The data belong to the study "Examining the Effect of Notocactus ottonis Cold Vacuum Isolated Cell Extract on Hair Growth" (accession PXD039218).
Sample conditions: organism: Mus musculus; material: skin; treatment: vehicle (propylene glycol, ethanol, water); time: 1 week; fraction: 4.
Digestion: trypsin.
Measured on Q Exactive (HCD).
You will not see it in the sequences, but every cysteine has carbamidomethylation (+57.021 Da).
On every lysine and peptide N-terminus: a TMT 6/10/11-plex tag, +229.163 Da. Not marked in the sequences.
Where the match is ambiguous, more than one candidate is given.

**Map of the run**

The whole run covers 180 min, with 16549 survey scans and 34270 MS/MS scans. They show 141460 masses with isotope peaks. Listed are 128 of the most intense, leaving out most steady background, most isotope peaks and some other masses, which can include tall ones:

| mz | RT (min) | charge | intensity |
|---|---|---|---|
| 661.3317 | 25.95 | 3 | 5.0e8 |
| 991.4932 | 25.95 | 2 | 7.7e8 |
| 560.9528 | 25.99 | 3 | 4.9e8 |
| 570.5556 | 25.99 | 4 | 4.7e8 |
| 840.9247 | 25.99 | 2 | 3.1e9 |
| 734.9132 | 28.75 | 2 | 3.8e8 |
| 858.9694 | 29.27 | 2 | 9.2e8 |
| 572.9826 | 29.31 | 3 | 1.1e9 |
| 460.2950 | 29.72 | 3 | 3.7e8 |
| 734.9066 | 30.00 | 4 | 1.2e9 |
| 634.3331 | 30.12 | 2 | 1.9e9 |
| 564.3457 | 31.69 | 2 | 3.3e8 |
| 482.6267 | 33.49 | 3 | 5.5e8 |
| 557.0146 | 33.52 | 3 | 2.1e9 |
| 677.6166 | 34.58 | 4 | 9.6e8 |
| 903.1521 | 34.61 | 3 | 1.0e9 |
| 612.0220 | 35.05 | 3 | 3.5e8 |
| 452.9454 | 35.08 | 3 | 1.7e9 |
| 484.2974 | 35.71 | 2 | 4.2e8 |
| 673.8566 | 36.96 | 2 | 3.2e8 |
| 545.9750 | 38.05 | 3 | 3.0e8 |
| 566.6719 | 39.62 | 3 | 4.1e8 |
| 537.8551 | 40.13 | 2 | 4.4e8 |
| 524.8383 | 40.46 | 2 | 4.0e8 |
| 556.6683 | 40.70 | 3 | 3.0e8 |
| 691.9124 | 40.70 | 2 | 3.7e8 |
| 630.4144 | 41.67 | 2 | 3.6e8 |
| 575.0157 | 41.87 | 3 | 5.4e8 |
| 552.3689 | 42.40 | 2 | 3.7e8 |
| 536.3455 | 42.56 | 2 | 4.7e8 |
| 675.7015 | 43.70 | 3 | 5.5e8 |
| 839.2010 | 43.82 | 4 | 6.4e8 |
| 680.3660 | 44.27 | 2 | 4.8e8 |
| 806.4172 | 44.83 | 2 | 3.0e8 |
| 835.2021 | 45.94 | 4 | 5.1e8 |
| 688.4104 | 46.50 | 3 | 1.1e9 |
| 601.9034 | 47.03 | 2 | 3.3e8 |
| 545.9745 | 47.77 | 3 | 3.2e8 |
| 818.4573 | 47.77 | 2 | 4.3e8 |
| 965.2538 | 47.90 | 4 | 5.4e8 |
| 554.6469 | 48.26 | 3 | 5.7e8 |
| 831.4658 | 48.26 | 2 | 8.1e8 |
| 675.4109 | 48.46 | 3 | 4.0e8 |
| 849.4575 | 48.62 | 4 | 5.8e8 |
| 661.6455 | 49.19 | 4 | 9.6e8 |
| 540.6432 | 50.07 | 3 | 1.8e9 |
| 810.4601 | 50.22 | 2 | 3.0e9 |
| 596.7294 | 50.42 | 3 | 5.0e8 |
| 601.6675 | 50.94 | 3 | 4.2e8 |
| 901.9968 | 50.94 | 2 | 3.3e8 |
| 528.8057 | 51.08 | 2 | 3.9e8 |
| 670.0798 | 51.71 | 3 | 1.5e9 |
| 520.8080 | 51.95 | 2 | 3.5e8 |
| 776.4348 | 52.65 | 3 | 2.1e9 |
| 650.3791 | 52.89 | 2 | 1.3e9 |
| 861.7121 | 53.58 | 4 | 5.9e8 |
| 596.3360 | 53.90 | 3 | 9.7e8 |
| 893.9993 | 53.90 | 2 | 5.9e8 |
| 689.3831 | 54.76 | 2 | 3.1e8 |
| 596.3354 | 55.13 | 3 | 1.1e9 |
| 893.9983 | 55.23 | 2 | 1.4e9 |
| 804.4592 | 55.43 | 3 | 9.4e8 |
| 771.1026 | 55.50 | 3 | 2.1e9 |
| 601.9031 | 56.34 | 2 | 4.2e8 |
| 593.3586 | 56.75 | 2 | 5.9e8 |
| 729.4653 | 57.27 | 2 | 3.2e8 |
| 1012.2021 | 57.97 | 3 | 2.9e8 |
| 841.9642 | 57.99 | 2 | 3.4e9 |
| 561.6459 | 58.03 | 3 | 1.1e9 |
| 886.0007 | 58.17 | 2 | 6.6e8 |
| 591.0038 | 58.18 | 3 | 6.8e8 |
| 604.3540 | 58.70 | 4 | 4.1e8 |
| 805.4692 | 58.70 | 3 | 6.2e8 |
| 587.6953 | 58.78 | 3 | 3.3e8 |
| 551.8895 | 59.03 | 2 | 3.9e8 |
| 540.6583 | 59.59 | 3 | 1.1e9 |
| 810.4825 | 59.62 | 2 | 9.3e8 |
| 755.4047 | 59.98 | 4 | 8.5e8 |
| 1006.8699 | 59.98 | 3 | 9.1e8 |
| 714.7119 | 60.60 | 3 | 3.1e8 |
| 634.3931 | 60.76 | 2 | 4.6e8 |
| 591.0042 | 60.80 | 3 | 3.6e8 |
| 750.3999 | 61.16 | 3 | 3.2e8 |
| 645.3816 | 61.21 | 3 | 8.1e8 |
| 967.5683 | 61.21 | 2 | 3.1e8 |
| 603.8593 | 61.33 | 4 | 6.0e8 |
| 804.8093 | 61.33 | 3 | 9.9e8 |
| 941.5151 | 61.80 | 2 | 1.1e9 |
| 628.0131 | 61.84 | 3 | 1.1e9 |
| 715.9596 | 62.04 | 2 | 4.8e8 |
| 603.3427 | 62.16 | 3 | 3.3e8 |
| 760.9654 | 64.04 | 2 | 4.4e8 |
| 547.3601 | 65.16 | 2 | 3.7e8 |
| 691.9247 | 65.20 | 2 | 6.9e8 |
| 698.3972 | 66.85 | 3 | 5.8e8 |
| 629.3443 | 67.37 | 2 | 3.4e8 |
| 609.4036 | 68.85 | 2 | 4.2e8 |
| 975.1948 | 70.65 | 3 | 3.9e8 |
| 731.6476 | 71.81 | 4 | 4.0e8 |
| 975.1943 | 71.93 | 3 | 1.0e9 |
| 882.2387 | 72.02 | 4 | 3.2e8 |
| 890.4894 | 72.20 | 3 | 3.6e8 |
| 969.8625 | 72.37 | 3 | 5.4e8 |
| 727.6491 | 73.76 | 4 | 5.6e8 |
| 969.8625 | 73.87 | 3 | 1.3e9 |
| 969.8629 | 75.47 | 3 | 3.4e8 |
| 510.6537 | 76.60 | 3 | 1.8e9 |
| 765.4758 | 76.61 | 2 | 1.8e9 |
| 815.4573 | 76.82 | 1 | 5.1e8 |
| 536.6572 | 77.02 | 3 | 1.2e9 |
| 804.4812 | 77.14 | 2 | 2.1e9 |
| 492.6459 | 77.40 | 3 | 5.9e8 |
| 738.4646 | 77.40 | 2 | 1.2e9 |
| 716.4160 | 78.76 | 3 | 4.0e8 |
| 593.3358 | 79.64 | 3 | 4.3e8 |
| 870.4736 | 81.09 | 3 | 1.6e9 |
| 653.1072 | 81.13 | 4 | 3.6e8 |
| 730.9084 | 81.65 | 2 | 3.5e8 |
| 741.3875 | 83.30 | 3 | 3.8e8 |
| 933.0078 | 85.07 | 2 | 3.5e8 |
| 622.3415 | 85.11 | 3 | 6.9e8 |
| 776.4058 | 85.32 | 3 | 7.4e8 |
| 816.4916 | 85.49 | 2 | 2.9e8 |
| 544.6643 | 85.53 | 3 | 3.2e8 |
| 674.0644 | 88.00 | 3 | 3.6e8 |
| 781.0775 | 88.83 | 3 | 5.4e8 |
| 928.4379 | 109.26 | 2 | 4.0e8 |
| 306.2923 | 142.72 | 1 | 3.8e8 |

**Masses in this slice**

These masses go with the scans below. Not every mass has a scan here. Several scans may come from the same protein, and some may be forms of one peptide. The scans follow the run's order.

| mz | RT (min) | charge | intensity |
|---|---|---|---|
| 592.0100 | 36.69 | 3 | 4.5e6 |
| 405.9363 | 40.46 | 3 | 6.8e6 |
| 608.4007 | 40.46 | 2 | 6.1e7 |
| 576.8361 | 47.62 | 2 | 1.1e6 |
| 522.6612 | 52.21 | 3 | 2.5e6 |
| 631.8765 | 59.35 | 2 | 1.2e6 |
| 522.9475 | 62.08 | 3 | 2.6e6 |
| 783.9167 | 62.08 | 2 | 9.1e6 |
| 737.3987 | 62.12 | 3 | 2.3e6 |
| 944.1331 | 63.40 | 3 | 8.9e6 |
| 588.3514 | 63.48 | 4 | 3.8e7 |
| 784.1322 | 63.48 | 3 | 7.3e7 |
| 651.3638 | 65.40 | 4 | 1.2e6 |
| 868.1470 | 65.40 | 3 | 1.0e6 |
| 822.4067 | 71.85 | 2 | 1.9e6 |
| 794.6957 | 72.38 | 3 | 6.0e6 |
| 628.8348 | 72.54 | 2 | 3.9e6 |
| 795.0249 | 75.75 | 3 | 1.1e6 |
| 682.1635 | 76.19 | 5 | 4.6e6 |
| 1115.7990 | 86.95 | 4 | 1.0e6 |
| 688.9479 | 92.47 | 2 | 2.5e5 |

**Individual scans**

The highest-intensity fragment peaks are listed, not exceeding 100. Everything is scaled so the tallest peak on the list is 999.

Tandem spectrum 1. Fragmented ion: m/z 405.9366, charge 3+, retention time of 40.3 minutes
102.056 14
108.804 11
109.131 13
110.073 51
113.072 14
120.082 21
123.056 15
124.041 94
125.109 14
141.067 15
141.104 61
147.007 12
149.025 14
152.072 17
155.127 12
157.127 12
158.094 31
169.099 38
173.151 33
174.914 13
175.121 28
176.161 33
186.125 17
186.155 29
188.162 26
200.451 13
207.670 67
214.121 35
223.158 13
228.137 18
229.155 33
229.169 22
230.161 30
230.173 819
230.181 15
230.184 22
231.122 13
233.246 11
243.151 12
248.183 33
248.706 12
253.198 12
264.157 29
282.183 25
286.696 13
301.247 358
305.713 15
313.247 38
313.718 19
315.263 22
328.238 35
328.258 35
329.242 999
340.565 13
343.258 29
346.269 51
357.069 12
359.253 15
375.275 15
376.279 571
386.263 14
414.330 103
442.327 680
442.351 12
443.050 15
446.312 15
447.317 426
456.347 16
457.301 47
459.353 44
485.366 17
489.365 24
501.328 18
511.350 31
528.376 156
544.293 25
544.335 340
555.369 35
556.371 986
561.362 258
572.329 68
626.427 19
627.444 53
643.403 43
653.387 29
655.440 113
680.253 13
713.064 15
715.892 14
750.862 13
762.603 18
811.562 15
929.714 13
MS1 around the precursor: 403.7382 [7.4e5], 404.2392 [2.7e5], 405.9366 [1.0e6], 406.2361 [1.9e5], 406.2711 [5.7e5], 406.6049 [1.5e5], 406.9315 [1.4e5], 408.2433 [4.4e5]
Best match: VINVNAK, 0.95
Annotated peaks: y1 (376.279), y2 (447.317), y3 (561.362), b1 (329.242), b2 (442.327), b3 (556.371), b4 (655.440), y1-NH3 (359.253), y3-NH3 (544.335), y4-NH3 (643.403), a1 (301.247), a2 (414.330), a3 (528.376), a4 (627.444), NV-CO internal (186.125), NV internal (214.121), IN internal (228.137), intact tag (230.173)

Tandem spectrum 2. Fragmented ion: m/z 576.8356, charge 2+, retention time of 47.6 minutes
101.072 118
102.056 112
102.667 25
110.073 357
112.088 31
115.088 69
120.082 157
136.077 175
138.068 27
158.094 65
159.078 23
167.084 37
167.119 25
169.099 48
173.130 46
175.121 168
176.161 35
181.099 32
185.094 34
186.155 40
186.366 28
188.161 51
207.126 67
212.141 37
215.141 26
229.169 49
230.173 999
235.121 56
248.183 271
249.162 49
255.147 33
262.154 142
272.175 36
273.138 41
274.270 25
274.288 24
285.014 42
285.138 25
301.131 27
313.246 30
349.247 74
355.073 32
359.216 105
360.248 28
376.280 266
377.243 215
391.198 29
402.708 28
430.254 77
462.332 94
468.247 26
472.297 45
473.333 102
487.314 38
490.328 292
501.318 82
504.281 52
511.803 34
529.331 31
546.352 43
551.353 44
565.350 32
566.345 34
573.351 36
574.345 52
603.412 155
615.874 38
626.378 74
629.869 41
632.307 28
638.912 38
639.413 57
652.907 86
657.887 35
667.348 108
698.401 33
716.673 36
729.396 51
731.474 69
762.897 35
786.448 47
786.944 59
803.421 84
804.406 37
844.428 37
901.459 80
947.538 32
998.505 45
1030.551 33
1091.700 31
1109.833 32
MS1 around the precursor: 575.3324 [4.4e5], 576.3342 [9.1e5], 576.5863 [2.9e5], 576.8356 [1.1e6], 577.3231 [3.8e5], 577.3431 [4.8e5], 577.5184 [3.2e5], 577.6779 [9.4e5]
Best match: none found

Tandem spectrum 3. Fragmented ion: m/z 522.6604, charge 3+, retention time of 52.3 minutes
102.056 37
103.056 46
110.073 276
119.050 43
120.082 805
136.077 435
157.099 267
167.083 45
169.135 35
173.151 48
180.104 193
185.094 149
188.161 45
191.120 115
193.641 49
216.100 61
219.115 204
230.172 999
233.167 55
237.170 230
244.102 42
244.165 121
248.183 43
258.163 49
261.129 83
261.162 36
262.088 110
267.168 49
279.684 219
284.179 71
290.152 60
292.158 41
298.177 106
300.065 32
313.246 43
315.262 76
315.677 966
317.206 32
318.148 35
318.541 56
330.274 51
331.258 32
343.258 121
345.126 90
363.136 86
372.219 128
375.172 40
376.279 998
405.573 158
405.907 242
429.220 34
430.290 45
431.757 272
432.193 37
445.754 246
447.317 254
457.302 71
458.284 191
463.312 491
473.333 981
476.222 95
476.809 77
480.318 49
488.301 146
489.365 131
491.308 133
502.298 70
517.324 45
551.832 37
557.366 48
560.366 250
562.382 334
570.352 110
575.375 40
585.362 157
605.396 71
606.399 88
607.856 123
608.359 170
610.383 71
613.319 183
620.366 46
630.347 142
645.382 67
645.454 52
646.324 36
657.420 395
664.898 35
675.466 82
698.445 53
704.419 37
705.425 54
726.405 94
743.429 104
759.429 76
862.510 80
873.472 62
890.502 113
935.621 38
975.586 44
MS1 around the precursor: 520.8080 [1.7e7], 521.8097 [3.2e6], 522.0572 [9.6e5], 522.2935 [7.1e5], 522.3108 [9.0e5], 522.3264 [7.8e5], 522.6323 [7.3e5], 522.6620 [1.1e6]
Best match: unidentified

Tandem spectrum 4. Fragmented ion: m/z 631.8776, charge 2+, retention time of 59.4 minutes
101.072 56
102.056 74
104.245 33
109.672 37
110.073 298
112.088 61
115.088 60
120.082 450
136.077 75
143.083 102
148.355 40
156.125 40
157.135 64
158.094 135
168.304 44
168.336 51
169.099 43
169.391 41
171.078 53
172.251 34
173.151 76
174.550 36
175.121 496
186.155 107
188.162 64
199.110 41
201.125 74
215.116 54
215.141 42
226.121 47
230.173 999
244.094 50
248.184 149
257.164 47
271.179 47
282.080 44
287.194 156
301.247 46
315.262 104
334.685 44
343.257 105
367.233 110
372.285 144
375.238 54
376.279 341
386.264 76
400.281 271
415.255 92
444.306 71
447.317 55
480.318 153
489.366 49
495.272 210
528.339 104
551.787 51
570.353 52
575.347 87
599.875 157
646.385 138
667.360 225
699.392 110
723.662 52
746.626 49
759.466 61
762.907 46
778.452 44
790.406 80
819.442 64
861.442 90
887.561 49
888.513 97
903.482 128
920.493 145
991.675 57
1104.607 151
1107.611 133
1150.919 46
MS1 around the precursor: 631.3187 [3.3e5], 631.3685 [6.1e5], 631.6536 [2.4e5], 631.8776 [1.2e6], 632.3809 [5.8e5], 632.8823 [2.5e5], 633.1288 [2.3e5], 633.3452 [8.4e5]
Best match: ITMAIETVR, 0.99
Annotated peaks: y1 (175.121), y3 (375.238), y7 (819.442), y8 (920.493), b1 (343.257), b2 (444.306), b3 (575.347), b4 (646.385), b5 (759.466), b6 (888.513), y1-NH3 (158.094), y2-NH3 (257.164), a1 (315.262), immonium E (102.056), immonium R-NH3 (112.088), intact tag (230.173)

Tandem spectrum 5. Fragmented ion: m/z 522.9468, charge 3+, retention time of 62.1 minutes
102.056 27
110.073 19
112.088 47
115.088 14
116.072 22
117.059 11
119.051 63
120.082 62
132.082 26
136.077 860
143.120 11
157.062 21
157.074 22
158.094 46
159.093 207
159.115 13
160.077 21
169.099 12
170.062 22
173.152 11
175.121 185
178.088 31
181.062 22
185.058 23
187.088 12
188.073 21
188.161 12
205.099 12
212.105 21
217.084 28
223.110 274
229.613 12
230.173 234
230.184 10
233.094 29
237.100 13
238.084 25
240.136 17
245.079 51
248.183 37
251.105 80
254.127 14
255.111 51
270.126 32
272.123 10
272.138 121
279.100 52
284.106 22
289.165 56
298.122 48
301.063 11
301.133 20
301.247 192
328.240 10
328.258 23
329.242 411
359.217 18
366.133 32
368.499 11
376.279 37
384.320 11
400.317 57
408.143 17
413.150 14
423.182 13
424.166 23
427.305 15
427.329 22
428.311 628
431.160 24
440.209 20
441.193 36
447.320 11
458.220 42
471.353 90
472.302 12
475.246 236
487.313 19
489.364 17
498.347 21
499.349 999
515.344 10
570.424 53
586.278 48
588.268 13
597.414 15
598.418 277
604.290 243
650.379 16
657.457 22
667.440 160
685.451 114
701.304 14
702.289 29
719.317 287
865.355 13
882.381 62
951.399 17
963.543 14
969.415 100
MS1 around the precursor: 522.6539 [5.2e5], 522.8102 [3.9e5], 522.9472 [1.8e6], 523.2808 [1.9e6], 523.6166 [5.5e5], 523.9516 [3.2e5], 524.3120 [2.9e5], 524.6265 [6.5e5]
Best match: VVAVSYDEWNR, 0.99
Annotated peaks: y1 (175.121), y2 (289.165), y3 (475.246), y4 (604.290), y5 (719.317), y6 (882.381), y7 (969.415), b1 (329.242), b2 (428.311), b3 (499.349), b4 (598.418), b5 (685.451), b7 (963.543), y1-NH3 (158.094), y2-NH3 (272.138), y3-NH3 (458.220), y3-NH3 2+ (229.613), y4-H2O (586.278), y5-H2O (701.304), y5-NH3 (702.289), y6-NH3 (865.355), y7-H2O (951.399), b5-H2O (667.440), a1 (301.247), a2 (400.317), a3 (471.353), a4 (570.424), a5 (657.457), DE-CO internal (217.084), SY-CO internal (223.110), SY-H2O internal (233.094), DE internal (245.079), SY internal (251.105), YD internal (279.100), WN internal (301.133), SYD internal (366.133), YDE internal (408.143), DEW-H2O internal (413.150), DEW internal (431.160), immonium E (102.056), immonium R-NH3 (112.088), immonium Y (136.077), immonium W (159.093), intact tag (230.173)

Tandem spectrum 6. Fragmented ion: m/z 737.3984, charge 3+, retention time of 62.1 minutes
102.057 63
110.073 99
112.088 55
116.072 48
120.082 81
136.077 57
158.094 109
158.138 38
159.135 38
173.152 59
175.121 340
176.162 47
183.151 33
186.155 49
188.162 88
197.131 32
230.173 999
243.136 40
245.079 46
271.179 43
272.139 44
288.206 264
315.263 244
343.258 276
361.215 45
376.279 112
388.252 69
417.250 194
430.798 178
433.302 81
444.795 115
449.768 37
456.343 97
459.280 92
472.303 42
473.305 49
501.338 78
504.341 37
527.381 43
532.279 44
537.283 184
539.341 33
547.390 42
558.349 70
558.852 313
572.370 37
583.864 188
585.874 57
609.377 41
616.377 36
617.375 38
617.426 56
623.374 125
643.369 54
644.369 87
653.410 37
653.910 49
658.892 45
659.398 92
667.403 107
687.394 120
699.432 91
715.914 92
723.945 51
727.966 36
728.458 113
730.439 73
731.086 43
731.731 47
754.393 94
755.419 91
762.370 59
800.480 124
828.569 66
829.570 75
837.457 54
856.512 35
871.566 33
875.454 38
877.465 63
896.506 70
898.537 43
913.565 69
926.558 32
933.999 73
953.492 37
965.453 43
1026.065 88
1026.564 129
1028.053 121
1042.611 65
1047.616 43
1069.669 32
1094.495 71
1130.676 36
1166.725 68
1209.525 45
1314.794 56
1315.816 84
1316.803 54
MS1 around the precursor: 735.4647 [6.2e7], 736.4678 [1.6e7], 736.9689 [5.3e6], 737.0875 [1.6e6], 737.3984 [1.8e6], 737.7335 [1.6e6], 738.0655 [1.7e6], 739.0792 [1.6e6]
Best match: MKGLIDEANQDFTNR, 0.99
Annotated peaks: y1 (175.121), y4 (537.283), y8 (965.453), y9 (1094.495), y10 (1209.525), b1 (361.215), b3 2+ (388.252), b4 2+ (444.795), b5 2+ (501.338), b6 2+ (558.852), b7 2+ (623.374), b8 2+ (658.892), b9 2+ (715.914), b11 2+ (837.457), y1-NH3 (158.094), y2-NH3 (272.139), p-NH3 3+ (731.731), immonium E (102.057), immonium R-NH3 (112.088), immonium F (120.082), intact tag (230.173)

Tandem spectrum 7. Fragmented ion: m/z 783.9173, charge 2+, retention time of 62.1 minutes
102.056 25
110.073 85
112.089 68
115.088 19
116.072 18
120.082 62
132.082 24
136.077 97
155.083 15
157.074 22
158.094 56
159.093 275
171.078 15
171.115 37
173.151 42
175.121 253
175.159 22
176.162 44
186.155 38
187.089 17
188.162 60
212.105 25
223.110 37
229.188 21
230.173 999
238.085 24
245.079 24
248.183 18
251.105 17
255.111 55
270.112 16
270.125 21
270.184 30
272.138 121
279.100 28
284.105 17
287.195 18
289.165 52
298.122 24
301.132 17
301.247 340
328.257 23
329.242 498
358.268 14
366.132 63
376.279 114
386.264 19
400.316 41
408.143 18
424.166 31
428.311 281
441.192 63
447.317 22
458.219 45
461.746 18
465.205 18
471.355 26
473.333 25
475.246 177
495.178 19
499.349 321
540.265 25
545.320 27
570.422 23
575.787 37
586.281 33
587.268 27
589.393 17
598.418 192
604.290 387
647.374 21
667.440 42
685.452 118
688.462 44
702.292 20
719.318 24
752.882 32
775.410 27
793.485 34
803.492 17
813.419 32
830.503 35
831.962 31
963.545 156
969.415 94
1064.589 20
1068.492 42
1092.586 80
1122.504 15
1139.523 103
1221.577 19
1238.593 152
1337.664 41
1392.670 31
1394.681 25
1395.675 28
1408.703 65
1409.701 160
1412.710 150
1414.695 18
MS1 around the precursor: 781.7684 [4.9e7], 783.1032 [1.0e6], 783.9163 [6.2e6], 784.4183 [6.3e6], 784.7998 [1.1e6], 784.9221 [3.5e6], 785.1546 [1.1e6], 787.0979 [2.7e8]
Same neutral mass as scan 5, in a different charge state and at about the same time. Shared peaks include that scan's b5, b7, y1, y2, y3, y4, y5 and y7.
Best match: VVAVSYDEWNR, 0.99
Annotated peaks: y1 (175.121), y2 (289.165), y3 (475.246), y4 (604.290), y5 (719.318), y7 (969.415), y8 (1068.492), y9 (1139.523), y10 (1238.593), b1 (329.242), b2 (428.311), b3 (499.349), b4 (598.418), b5 (685.452), b7 (963.545), b8 (1092.586), y1-NH3 (158.094), y2-NH3 (272.138), y3-NH3 (458.219), y4-H2O (586.281), y4-NH3 (587.268), y5-NH3 (702.292), y9-NH3 (1122.504), b5-H2O (667.440), b6-H2O (830.503), a1 (301.247), a2 (400.316), a3 (471.355), a4 (570.422), a8 (1064.589), p-NH3 2+ (775.410), VA internal (171.115), SY-CO internal (223.110), DE internal (245.079), SY internal (251.105), VAV internal (270.184), YD internal (279.100), WN internal (301.132), SYD internal (366.132), YDE internal (408.143), VSYD internal (465.205), SYDE internal (495.178), immonium E (102.056), immonium R-NH3 (112.089), immonium Y (136.077), immonium W (159.093), intact tag (230.173)

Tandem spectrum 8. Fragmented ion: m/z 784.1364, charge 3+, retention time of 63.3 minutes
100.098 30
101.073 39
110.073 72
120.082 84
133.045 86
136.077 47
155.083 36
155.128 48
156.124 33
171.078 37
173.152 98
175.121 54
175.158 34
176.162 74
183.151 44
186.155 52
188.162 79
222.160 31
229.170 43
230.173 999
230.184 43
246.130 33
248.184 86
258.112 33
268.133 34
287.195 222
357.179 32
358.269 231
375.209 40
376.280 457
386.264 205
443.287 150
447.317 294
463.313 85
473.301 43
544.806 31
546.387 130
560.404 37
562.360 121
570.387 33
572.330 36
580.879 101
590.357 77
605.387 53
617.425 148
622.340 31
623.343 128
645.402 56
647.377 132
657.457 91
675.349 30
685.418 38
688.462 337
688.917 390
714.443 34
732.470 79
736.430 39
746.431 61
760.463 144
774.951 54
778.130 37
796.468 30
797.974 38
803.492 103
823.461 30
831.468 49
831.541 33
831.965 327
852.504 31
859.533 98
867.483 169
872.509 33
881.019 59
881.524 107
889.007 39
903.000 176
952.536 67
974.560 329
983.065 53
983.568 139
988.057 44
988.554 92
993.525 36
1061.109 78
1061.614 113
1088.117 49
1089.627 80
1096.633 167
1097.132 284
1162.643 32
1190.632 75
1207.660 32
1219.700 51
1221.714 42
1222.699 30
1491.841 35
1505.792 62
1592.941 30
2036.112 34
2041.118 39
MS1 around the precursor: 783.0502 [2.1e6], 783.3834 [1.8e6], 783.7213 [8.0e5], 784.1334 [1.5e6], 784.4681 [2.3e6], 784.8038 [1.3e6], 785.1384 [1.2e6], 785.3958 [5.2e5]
Best match: GVGFGLVDSEKDAAVAK, 0.90
Annotated peaks: y1 (376.280), y2 (447.317), y3 (546.387), y4 (617.425), y5 (688.462), y6 (803.492), y7 2+ (580.879), y8 2+ (645.402), y9 2+ (688.917), y10 (1491.841), y10 2+ (746.431), y12 2+ (852.504), y13 2+ (881.019), y15 2+ (983.065), b1 (287.195), b2 (386.264), b3 (443.287), b4 (590.357), b5 (647.377), b6 (760.463), b7 (859.533), b8 (974.560), b10 (1190.632), b12 2+ (831.965), b13 2+ (867.483), b14 2+ (903.000), b15 2+ (952.536), b16 2+ (988.057), y13-NH3 2+ (872.509), b12-NH3 2+ (823.461), a2 (358.269), a4 (562.360), a6 (732.470), a7 (831.541), a10 (1162.643), p-H2O 3+ (778.130), DAA internal (258.112), DAAV internal (357.179), GFGL internal (375.209), immonium F (120.082), intact tag (230.173), y13 2+ iso1 (881.524), b16 2+ iso1 (988.554)

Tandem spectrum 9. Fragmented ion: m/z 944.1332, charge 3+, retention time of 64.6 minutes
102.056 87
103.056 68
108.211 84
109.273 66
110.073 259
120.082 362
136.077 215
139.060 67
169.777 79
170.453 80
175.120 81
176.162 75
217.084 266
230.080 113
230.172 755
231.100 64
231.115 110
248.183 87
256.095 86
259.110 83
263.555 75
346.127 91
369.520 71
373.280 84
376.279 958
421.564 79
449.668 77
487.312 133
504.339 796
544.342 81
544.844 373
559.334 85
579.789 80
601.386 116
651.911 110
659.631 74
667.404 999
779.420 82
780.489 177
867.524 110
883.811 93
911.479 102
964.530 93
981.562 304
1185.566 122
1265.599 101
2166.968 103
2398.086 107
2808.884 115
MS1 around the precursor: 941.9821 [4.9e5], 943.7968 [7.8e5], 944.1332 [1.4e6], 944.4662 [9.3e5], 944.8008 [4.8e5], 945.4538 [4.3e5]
Best match: not identified

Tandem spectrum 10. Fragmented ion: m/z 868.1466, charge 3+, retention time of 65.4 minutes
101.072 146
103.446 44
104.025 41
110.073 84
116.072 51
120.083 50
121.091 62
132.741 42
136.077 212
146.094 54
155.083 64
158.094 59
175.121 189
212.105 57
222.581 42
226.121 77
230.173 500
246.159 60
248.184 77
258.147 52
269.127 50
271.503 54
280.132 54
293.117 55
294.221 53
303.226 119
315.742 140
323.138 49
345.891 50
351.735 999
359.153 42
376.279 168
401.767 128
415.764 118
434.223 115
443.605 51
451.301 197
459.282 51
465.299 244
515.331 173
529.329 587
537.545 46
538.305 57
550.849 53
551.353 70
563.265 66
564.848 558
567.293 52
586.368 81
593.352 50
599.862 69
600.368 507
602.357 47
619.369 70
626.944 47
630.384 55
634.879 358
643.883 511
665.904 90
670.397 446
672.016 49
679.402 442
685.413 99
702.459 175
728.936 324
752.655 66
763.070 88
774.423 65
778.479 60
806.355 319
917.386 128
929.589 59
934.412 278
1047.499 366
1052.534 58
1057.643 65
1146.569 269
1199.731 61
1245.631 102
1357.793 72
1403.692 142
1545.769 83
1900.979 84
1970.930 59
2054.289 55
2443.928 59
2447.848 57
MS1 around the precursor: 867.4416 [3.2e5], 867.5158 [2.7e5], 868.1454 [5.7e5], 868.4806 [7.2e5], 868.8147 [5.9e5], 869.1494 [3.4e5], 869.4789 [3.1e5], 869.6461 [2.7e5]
Best match: KN(deam)GAVQAASAVVLQGGEEMQR, 0.99
Annotated peaks: y1 (175.121), y3 (434.223), y4 (563.265), y7 (806.355), y8 (934.412), y9 (1047.499), y10 (1146.569), y11 (1245.631), y19 (1900.979), b1 2+ (294.221), b2 (702.459), b2 2+ (351.735), b4 2+ (415.764), b5 (929.589), b5 2+ (465.299), b6 (1057.643), b6 2+ (529.329), b7 2+ (564.848), b8 (1199.731), b8 2+ (600.368), b9 2+ (643.883), b10 (1357.793), b10 2+ (679.402), b11 2+ (728.936), b12 2+ (778.479), y1-NH3 (158.094), y8-NH3 (917.386), b9-H2O 2+ (634.879), b10-H2O 2+ (670.397), SAV internal (258.147), immonium Q (101.072), intact tag (230.173)

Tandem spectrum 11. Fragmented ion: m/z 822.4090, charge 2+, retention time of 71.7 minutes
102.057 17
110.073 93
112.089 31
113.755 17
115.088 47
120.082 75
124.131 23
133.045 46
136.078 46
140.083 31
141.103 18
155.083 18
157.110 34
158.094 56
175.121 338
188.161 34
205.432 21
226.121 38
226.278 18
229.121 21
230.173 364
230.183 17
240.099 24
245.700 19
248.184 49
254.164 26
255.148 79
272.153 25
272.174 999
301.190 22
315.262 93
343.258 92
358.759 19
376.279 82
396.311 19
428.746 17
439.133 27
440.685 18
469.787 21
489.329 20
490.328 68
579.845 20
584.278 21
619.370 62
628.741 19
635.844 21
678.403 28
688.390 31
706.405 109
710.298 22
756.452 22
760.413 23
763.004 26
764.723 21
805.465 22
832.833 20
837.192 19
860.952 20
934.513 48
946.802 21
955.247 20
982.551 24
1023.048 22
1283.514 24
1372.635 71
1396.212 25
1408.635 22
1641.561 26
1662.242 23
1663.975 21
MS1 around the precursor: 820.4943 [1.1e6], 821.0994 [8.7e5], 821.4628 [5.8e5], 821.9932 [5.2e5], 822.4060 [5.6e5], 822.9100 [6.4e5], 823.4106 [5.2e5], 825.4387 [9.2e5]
Best match: LFESVECYDPR, 0.99
Annotated peaks: y1 (175.121), y2 (272.174), y5 (710.298), b1 (343.258), b2 (490.328), b3 (619.370), b4 (706.405), b5 (805.465), b6 (934.513), b9 (1372.635), y1-H2O (157.110), y1-NH3 (158.094), y2-H2O (254.164), y2-NH3 (255.148), b4-H2O (688.390), a1 (315.262), VE internal (229.121), CYD internal (439.133), immonium E (102.057), immonium R-NH3 (112.089), immonium F (120.082), immonium C(cam) (133.045), immonium Y (136.078), intact tag (230.173)

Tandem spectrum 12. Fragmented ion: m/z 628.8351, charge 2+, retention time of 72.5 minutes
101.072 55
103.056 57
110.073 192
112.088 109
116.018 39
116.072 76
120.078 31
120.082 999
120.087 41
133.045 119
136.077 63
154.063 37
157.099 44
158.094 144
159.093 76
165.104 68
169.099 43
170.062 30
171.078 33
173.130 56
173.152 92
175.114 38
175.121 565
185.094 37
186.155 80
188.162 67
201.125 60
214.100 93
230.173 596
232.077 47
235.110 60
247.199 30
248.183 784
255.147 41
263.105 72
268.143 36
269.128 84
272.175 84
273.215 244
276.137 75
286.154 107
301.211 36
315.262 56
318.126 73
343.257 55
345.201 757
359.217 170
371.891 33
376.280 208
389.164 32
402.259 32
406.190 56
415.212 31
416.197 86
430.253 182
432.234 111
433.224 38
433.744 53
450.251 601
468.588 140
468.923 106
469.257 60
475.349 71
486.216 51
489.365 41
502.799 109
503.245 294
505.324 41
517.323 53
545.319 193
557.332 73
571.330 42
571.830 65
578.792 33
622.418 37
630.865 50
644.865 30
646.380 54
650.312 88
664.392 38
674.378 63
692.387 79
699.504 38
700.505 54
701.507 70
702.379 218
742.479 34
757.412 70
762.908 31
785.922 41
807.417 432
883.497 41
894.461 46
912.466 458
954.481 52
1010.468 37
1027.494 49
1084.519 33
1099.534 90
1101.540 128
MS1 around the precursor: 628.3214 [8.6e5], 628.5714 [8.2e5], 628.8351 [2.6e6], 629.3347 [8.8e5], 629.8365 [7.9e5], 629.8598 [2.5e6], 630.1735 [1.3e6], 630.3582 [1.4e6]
Best match: N(deam)SLFDFQR, 0.99
Annotated peaks: y1 (175.121), y3 (450.251), y7 (912.466), b1 (345.201), b2 (432.234), b3 (545.319), b4 (692.387), b5 (807.417), b6 (954.481), y1-NH3 (158.094), y2-NH3 (286.154), y3-NH3 (433.224), y7-H2O (894.461), b4-H2O (674.378), a3 (517.323), a4 (664.392), immonium Q (101.072), immonium R-NH3 (112.088), immonium F (120.082), intact tag (230.173)

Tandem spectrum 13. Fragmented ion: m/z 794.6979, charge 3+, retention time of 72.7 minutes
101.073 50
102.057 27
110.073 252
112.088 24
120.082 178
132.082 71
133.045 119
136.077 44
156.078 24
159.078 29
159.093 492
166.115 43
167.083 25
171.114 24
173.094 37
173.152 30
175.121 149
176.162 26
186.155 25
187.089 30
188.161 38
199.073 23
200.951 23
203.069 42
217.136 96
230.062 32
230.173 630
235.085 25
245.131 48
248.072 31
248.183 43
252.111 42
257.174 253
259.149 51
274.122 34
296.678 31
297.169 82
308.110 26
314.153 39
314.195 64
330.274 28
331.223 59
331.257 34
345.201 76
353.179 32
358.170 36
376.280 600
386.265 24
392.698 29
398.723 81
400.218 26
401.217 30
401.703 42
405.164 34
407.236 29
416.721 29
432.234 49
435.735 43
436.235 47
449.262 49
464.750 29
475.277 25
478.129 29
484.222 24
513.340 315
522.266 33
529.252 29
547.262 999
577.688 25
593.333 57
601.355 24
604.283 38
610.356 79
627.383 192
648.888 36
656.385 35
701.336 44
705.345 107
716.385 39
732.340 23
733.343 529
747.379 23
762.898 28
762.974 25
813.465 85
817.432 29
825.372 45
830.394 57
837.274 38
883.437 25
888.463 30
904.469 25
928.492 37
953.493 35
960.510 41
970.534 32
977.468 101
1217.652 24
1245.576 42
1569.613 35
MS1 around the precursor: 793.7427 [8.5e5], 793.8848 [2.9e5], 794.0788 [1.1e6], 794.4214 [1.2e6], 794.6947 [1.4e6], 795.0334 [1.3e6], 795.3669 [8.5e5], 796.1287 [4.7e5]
Best match: DSDWPFCSDDDWNHK, 0.99
Annotated peaks: y1 (376.280), y2 (513.340), y2 2+ (257.174), y3 (627.383), y3 2+ (314.195), y4 (813.465), y4 2+ (407.236), y5 (928.492), y5 2+ (464.750), y6 2+ (522.266), y8 (1245.576), y11 2+ (825.372), b1 (345.201), b2 (432.234), b3 (547.262), b4 (733.343), b5 (830.394), b6 (977.468), b11 (1569.613), y3-NH3 (610.356), y4-NH3 2+ (398.723), b3-H2O (529.252), a4 (705.345), SD internal (203.069), PF-CO internal (217.136), CS-H2O internal (230.062), PF internal (245.131), CS internal (248.072), NH internal (252.111), FC internal (308.110), PFC internal (405.164), CSDD internal (478.129), immonium H (110.073), immonium F (120.082), immonium C(cam) (133.045), immonium W (159.093), intact tag (230.173)

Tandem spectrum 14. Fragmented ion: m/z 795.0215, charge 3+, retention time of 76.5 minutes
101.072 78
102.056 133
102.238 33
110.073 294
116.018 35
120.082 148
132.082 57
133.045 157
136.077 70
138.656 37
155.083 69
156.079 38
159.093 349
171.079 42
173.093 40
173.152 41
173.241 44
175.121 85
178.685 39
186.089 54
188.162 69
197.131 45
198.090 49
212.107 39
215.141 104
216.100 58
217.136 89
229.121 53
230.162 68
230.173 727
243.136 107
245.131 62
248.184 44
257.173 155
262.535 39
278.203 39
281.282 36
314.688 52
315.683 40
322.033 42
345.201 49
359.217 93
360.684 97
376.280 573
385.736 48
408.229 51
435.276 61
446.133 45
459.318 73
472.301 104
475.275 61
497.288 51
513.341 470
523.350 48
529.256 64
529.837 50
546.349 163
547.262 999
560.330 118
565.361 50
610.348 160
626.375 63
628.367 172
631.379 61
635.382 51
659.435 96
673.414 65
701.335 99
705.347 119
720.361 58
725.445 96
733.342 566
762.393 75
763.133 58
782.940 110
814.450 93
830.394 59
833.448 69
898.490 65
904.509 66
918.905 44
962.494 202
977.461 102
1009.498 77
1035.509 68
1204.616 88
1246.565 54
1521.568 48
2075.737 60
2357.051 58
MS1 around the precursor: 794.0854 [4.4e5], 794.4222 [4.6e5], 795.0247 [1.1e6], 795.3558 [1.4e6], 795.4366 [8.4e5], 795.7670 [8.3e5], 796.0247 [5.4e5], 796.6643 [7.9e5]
Compared with scan 13, this peptide measures about 0.97 Da heavier. Recurring here: that scan's b1, b3, b4, b5, b6, y1, y2 and y2 2+. Moved by the same mass, divided by the ion's charge: scan 13's y3 to 628.367, y3 2+ to 314.688, y4 to 814.450, y8 to 1246.565.
Best match: DSDWPFCSDDDWN(deam)HK, 0.99
Annotated peaks: y1 (376.280), y2 (513.341), y2 2+ (257.173), y3 (628.367), y3 2+ (314.688), y4 (814.450), y8 (1246.565), y12 2+ (918.905), b1 (345.201), b3 (547.262), b4 (733.342), b5 (830.394), b6 (977.461), b3-H2O (529.256), a4 (705.347), PF-CO internal (217.136), PF internal (245.131), immonium H (110.073), immonium F (120.082), immonium C(cam) (133.045), immonium W (159.093), intact tag (230.173)

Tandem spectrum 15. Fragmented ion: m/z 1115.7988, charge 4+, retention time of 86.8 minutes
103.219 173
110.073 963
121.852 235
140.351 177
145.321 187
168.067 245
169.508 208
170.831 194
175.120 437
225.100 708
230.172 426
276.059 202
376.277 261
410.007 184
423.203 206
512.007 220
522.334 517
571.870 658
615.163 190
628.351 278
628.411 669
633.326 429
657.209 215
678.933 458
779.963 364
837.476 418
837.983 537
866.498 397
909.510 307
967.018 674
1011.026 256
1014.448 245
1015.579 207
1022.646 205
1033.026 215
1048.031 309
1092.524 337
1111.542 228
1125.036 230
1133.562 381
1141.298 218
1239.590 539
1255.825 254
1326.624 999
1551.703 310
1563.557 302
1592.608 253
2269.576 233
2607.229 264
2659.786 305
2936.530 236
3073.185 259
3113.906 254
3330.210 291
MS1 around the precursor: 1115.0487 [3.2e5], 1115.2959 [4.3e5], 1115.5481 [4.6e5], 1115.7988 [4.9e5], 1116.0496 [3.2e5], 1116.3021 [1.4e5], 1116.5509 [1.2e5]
Best match: EVVKEVITSDDGSDCGDATELDISHSFSGSLDELSER as its M+3 isotope, 0.90
Annotated peaks: y1 (175.120), y5 (633.326), y10 (1092.524), y11 (1239.590), y12 (1326.624), b5 2+ (522.334), b6 2+ (571.870), b7 (1255.825), b7 2+ (628.411), b8 2+ (678.933), b10 2+ (779.963), b11 2+ (837.476), b13 2+ (909.510), b14 2+ (967.018), SH internal (225.100), immonium H (110.073), intact tag (230.172), b11 2+ iso1 (837.983)

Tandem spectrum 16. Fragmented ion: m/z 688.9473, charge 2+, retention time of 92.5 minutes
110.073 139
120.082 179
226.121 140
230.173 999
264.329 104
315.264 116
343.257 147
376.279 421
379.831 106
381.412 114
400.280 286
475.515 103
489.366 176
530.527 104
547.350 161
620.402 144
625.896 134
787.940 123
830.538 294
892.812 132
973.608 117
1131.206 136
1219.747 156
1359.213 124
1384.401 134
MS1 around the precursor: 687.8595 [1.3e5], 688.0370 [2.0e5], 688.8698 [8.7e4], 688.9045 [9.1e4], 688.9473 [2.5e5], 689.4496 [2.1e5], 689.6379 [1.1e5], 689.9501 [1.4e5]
Best match: IGFPLMIK, 0.99
Annotated peaks: y1 (376.279), y2 (489.366), y3 (620.402), y5 (830.538), b1 (343.257), b2 (400.280), b3 (547.350), a1 (315.264), immonium F (120.082), intact tag (230.173)

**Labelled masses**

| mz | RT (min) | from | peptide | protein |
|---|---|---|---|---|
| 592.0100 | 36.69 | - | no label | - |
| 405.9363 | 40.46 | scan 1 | VINVNAK | Casq1 |
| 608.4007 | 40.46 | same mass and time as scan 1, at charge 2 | VINVNAK | Casq1 |
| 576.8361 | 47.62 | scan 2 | no label | - |
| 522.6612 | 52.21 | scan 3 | no label | - |
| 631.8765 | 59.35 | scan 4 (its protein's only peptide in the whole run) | ITMAIETVR | Tcn2 (rests on one peptide) |
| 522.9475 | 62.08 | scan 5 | VVAVSYDEWNR | Agl |
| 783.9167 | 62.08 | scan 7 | VVAVSYDEWNR | Agl |
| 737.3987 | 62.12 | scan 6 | MKGLIDEANQDFTNR | Fga |
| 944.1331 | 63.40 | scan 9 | no label | - |
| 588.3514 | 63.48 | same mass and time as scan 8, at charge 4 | GVGFGLVDSEKDAAVAK | Casq1 |
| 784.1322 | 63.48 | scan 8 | GVGFGLVDSEKDAAVAK | Casq1 |
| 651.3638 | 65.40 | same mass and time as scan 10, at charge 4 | KN(deam)GAVQAASAVVLQGGEEMQR | Pepd |
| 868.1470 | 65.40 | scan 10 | KN(deam)GAVQAASAVVLQGGEEMQR | Pepd |
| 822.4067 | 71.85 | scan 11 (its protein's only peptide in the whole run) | LFESVECYDPR | Gan (rests on one peptide) |
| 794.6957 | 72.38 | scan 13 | DSDWPFCSDDDWNHK | Fga |
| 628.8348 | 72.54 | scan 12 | N(deam)SLFDFQR | Fga |
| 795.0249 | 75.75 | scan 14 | DSDWPFCSDDDWN(deam)HK | Fga |
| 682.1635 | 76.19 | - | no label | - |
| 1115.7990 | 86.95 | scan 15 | EVVKEVITSDDGSDCGDATELDISHSFSGSLDELSER as its M+3 isotope | Fga |
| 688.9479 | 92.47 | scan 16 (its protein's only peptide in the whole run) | IGFPLMIK | Acacb (rests on one peptide) |

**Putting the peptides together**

- Scans 1 and 8: 2 peptides of Calsequestrin-1 (Casq1, O09165, Mus musculus). These scans cover residues 49-55 and 103-119 of its 405 residues.
- Scans 6, 12, 13, 14 and 15: 4 peptides of Fibrinogen alpha chain (Fga, E9PV24, Mus musculus). These scans cover residues 50-64, 71-85, 91-98 and 424-460 of its 789 residues.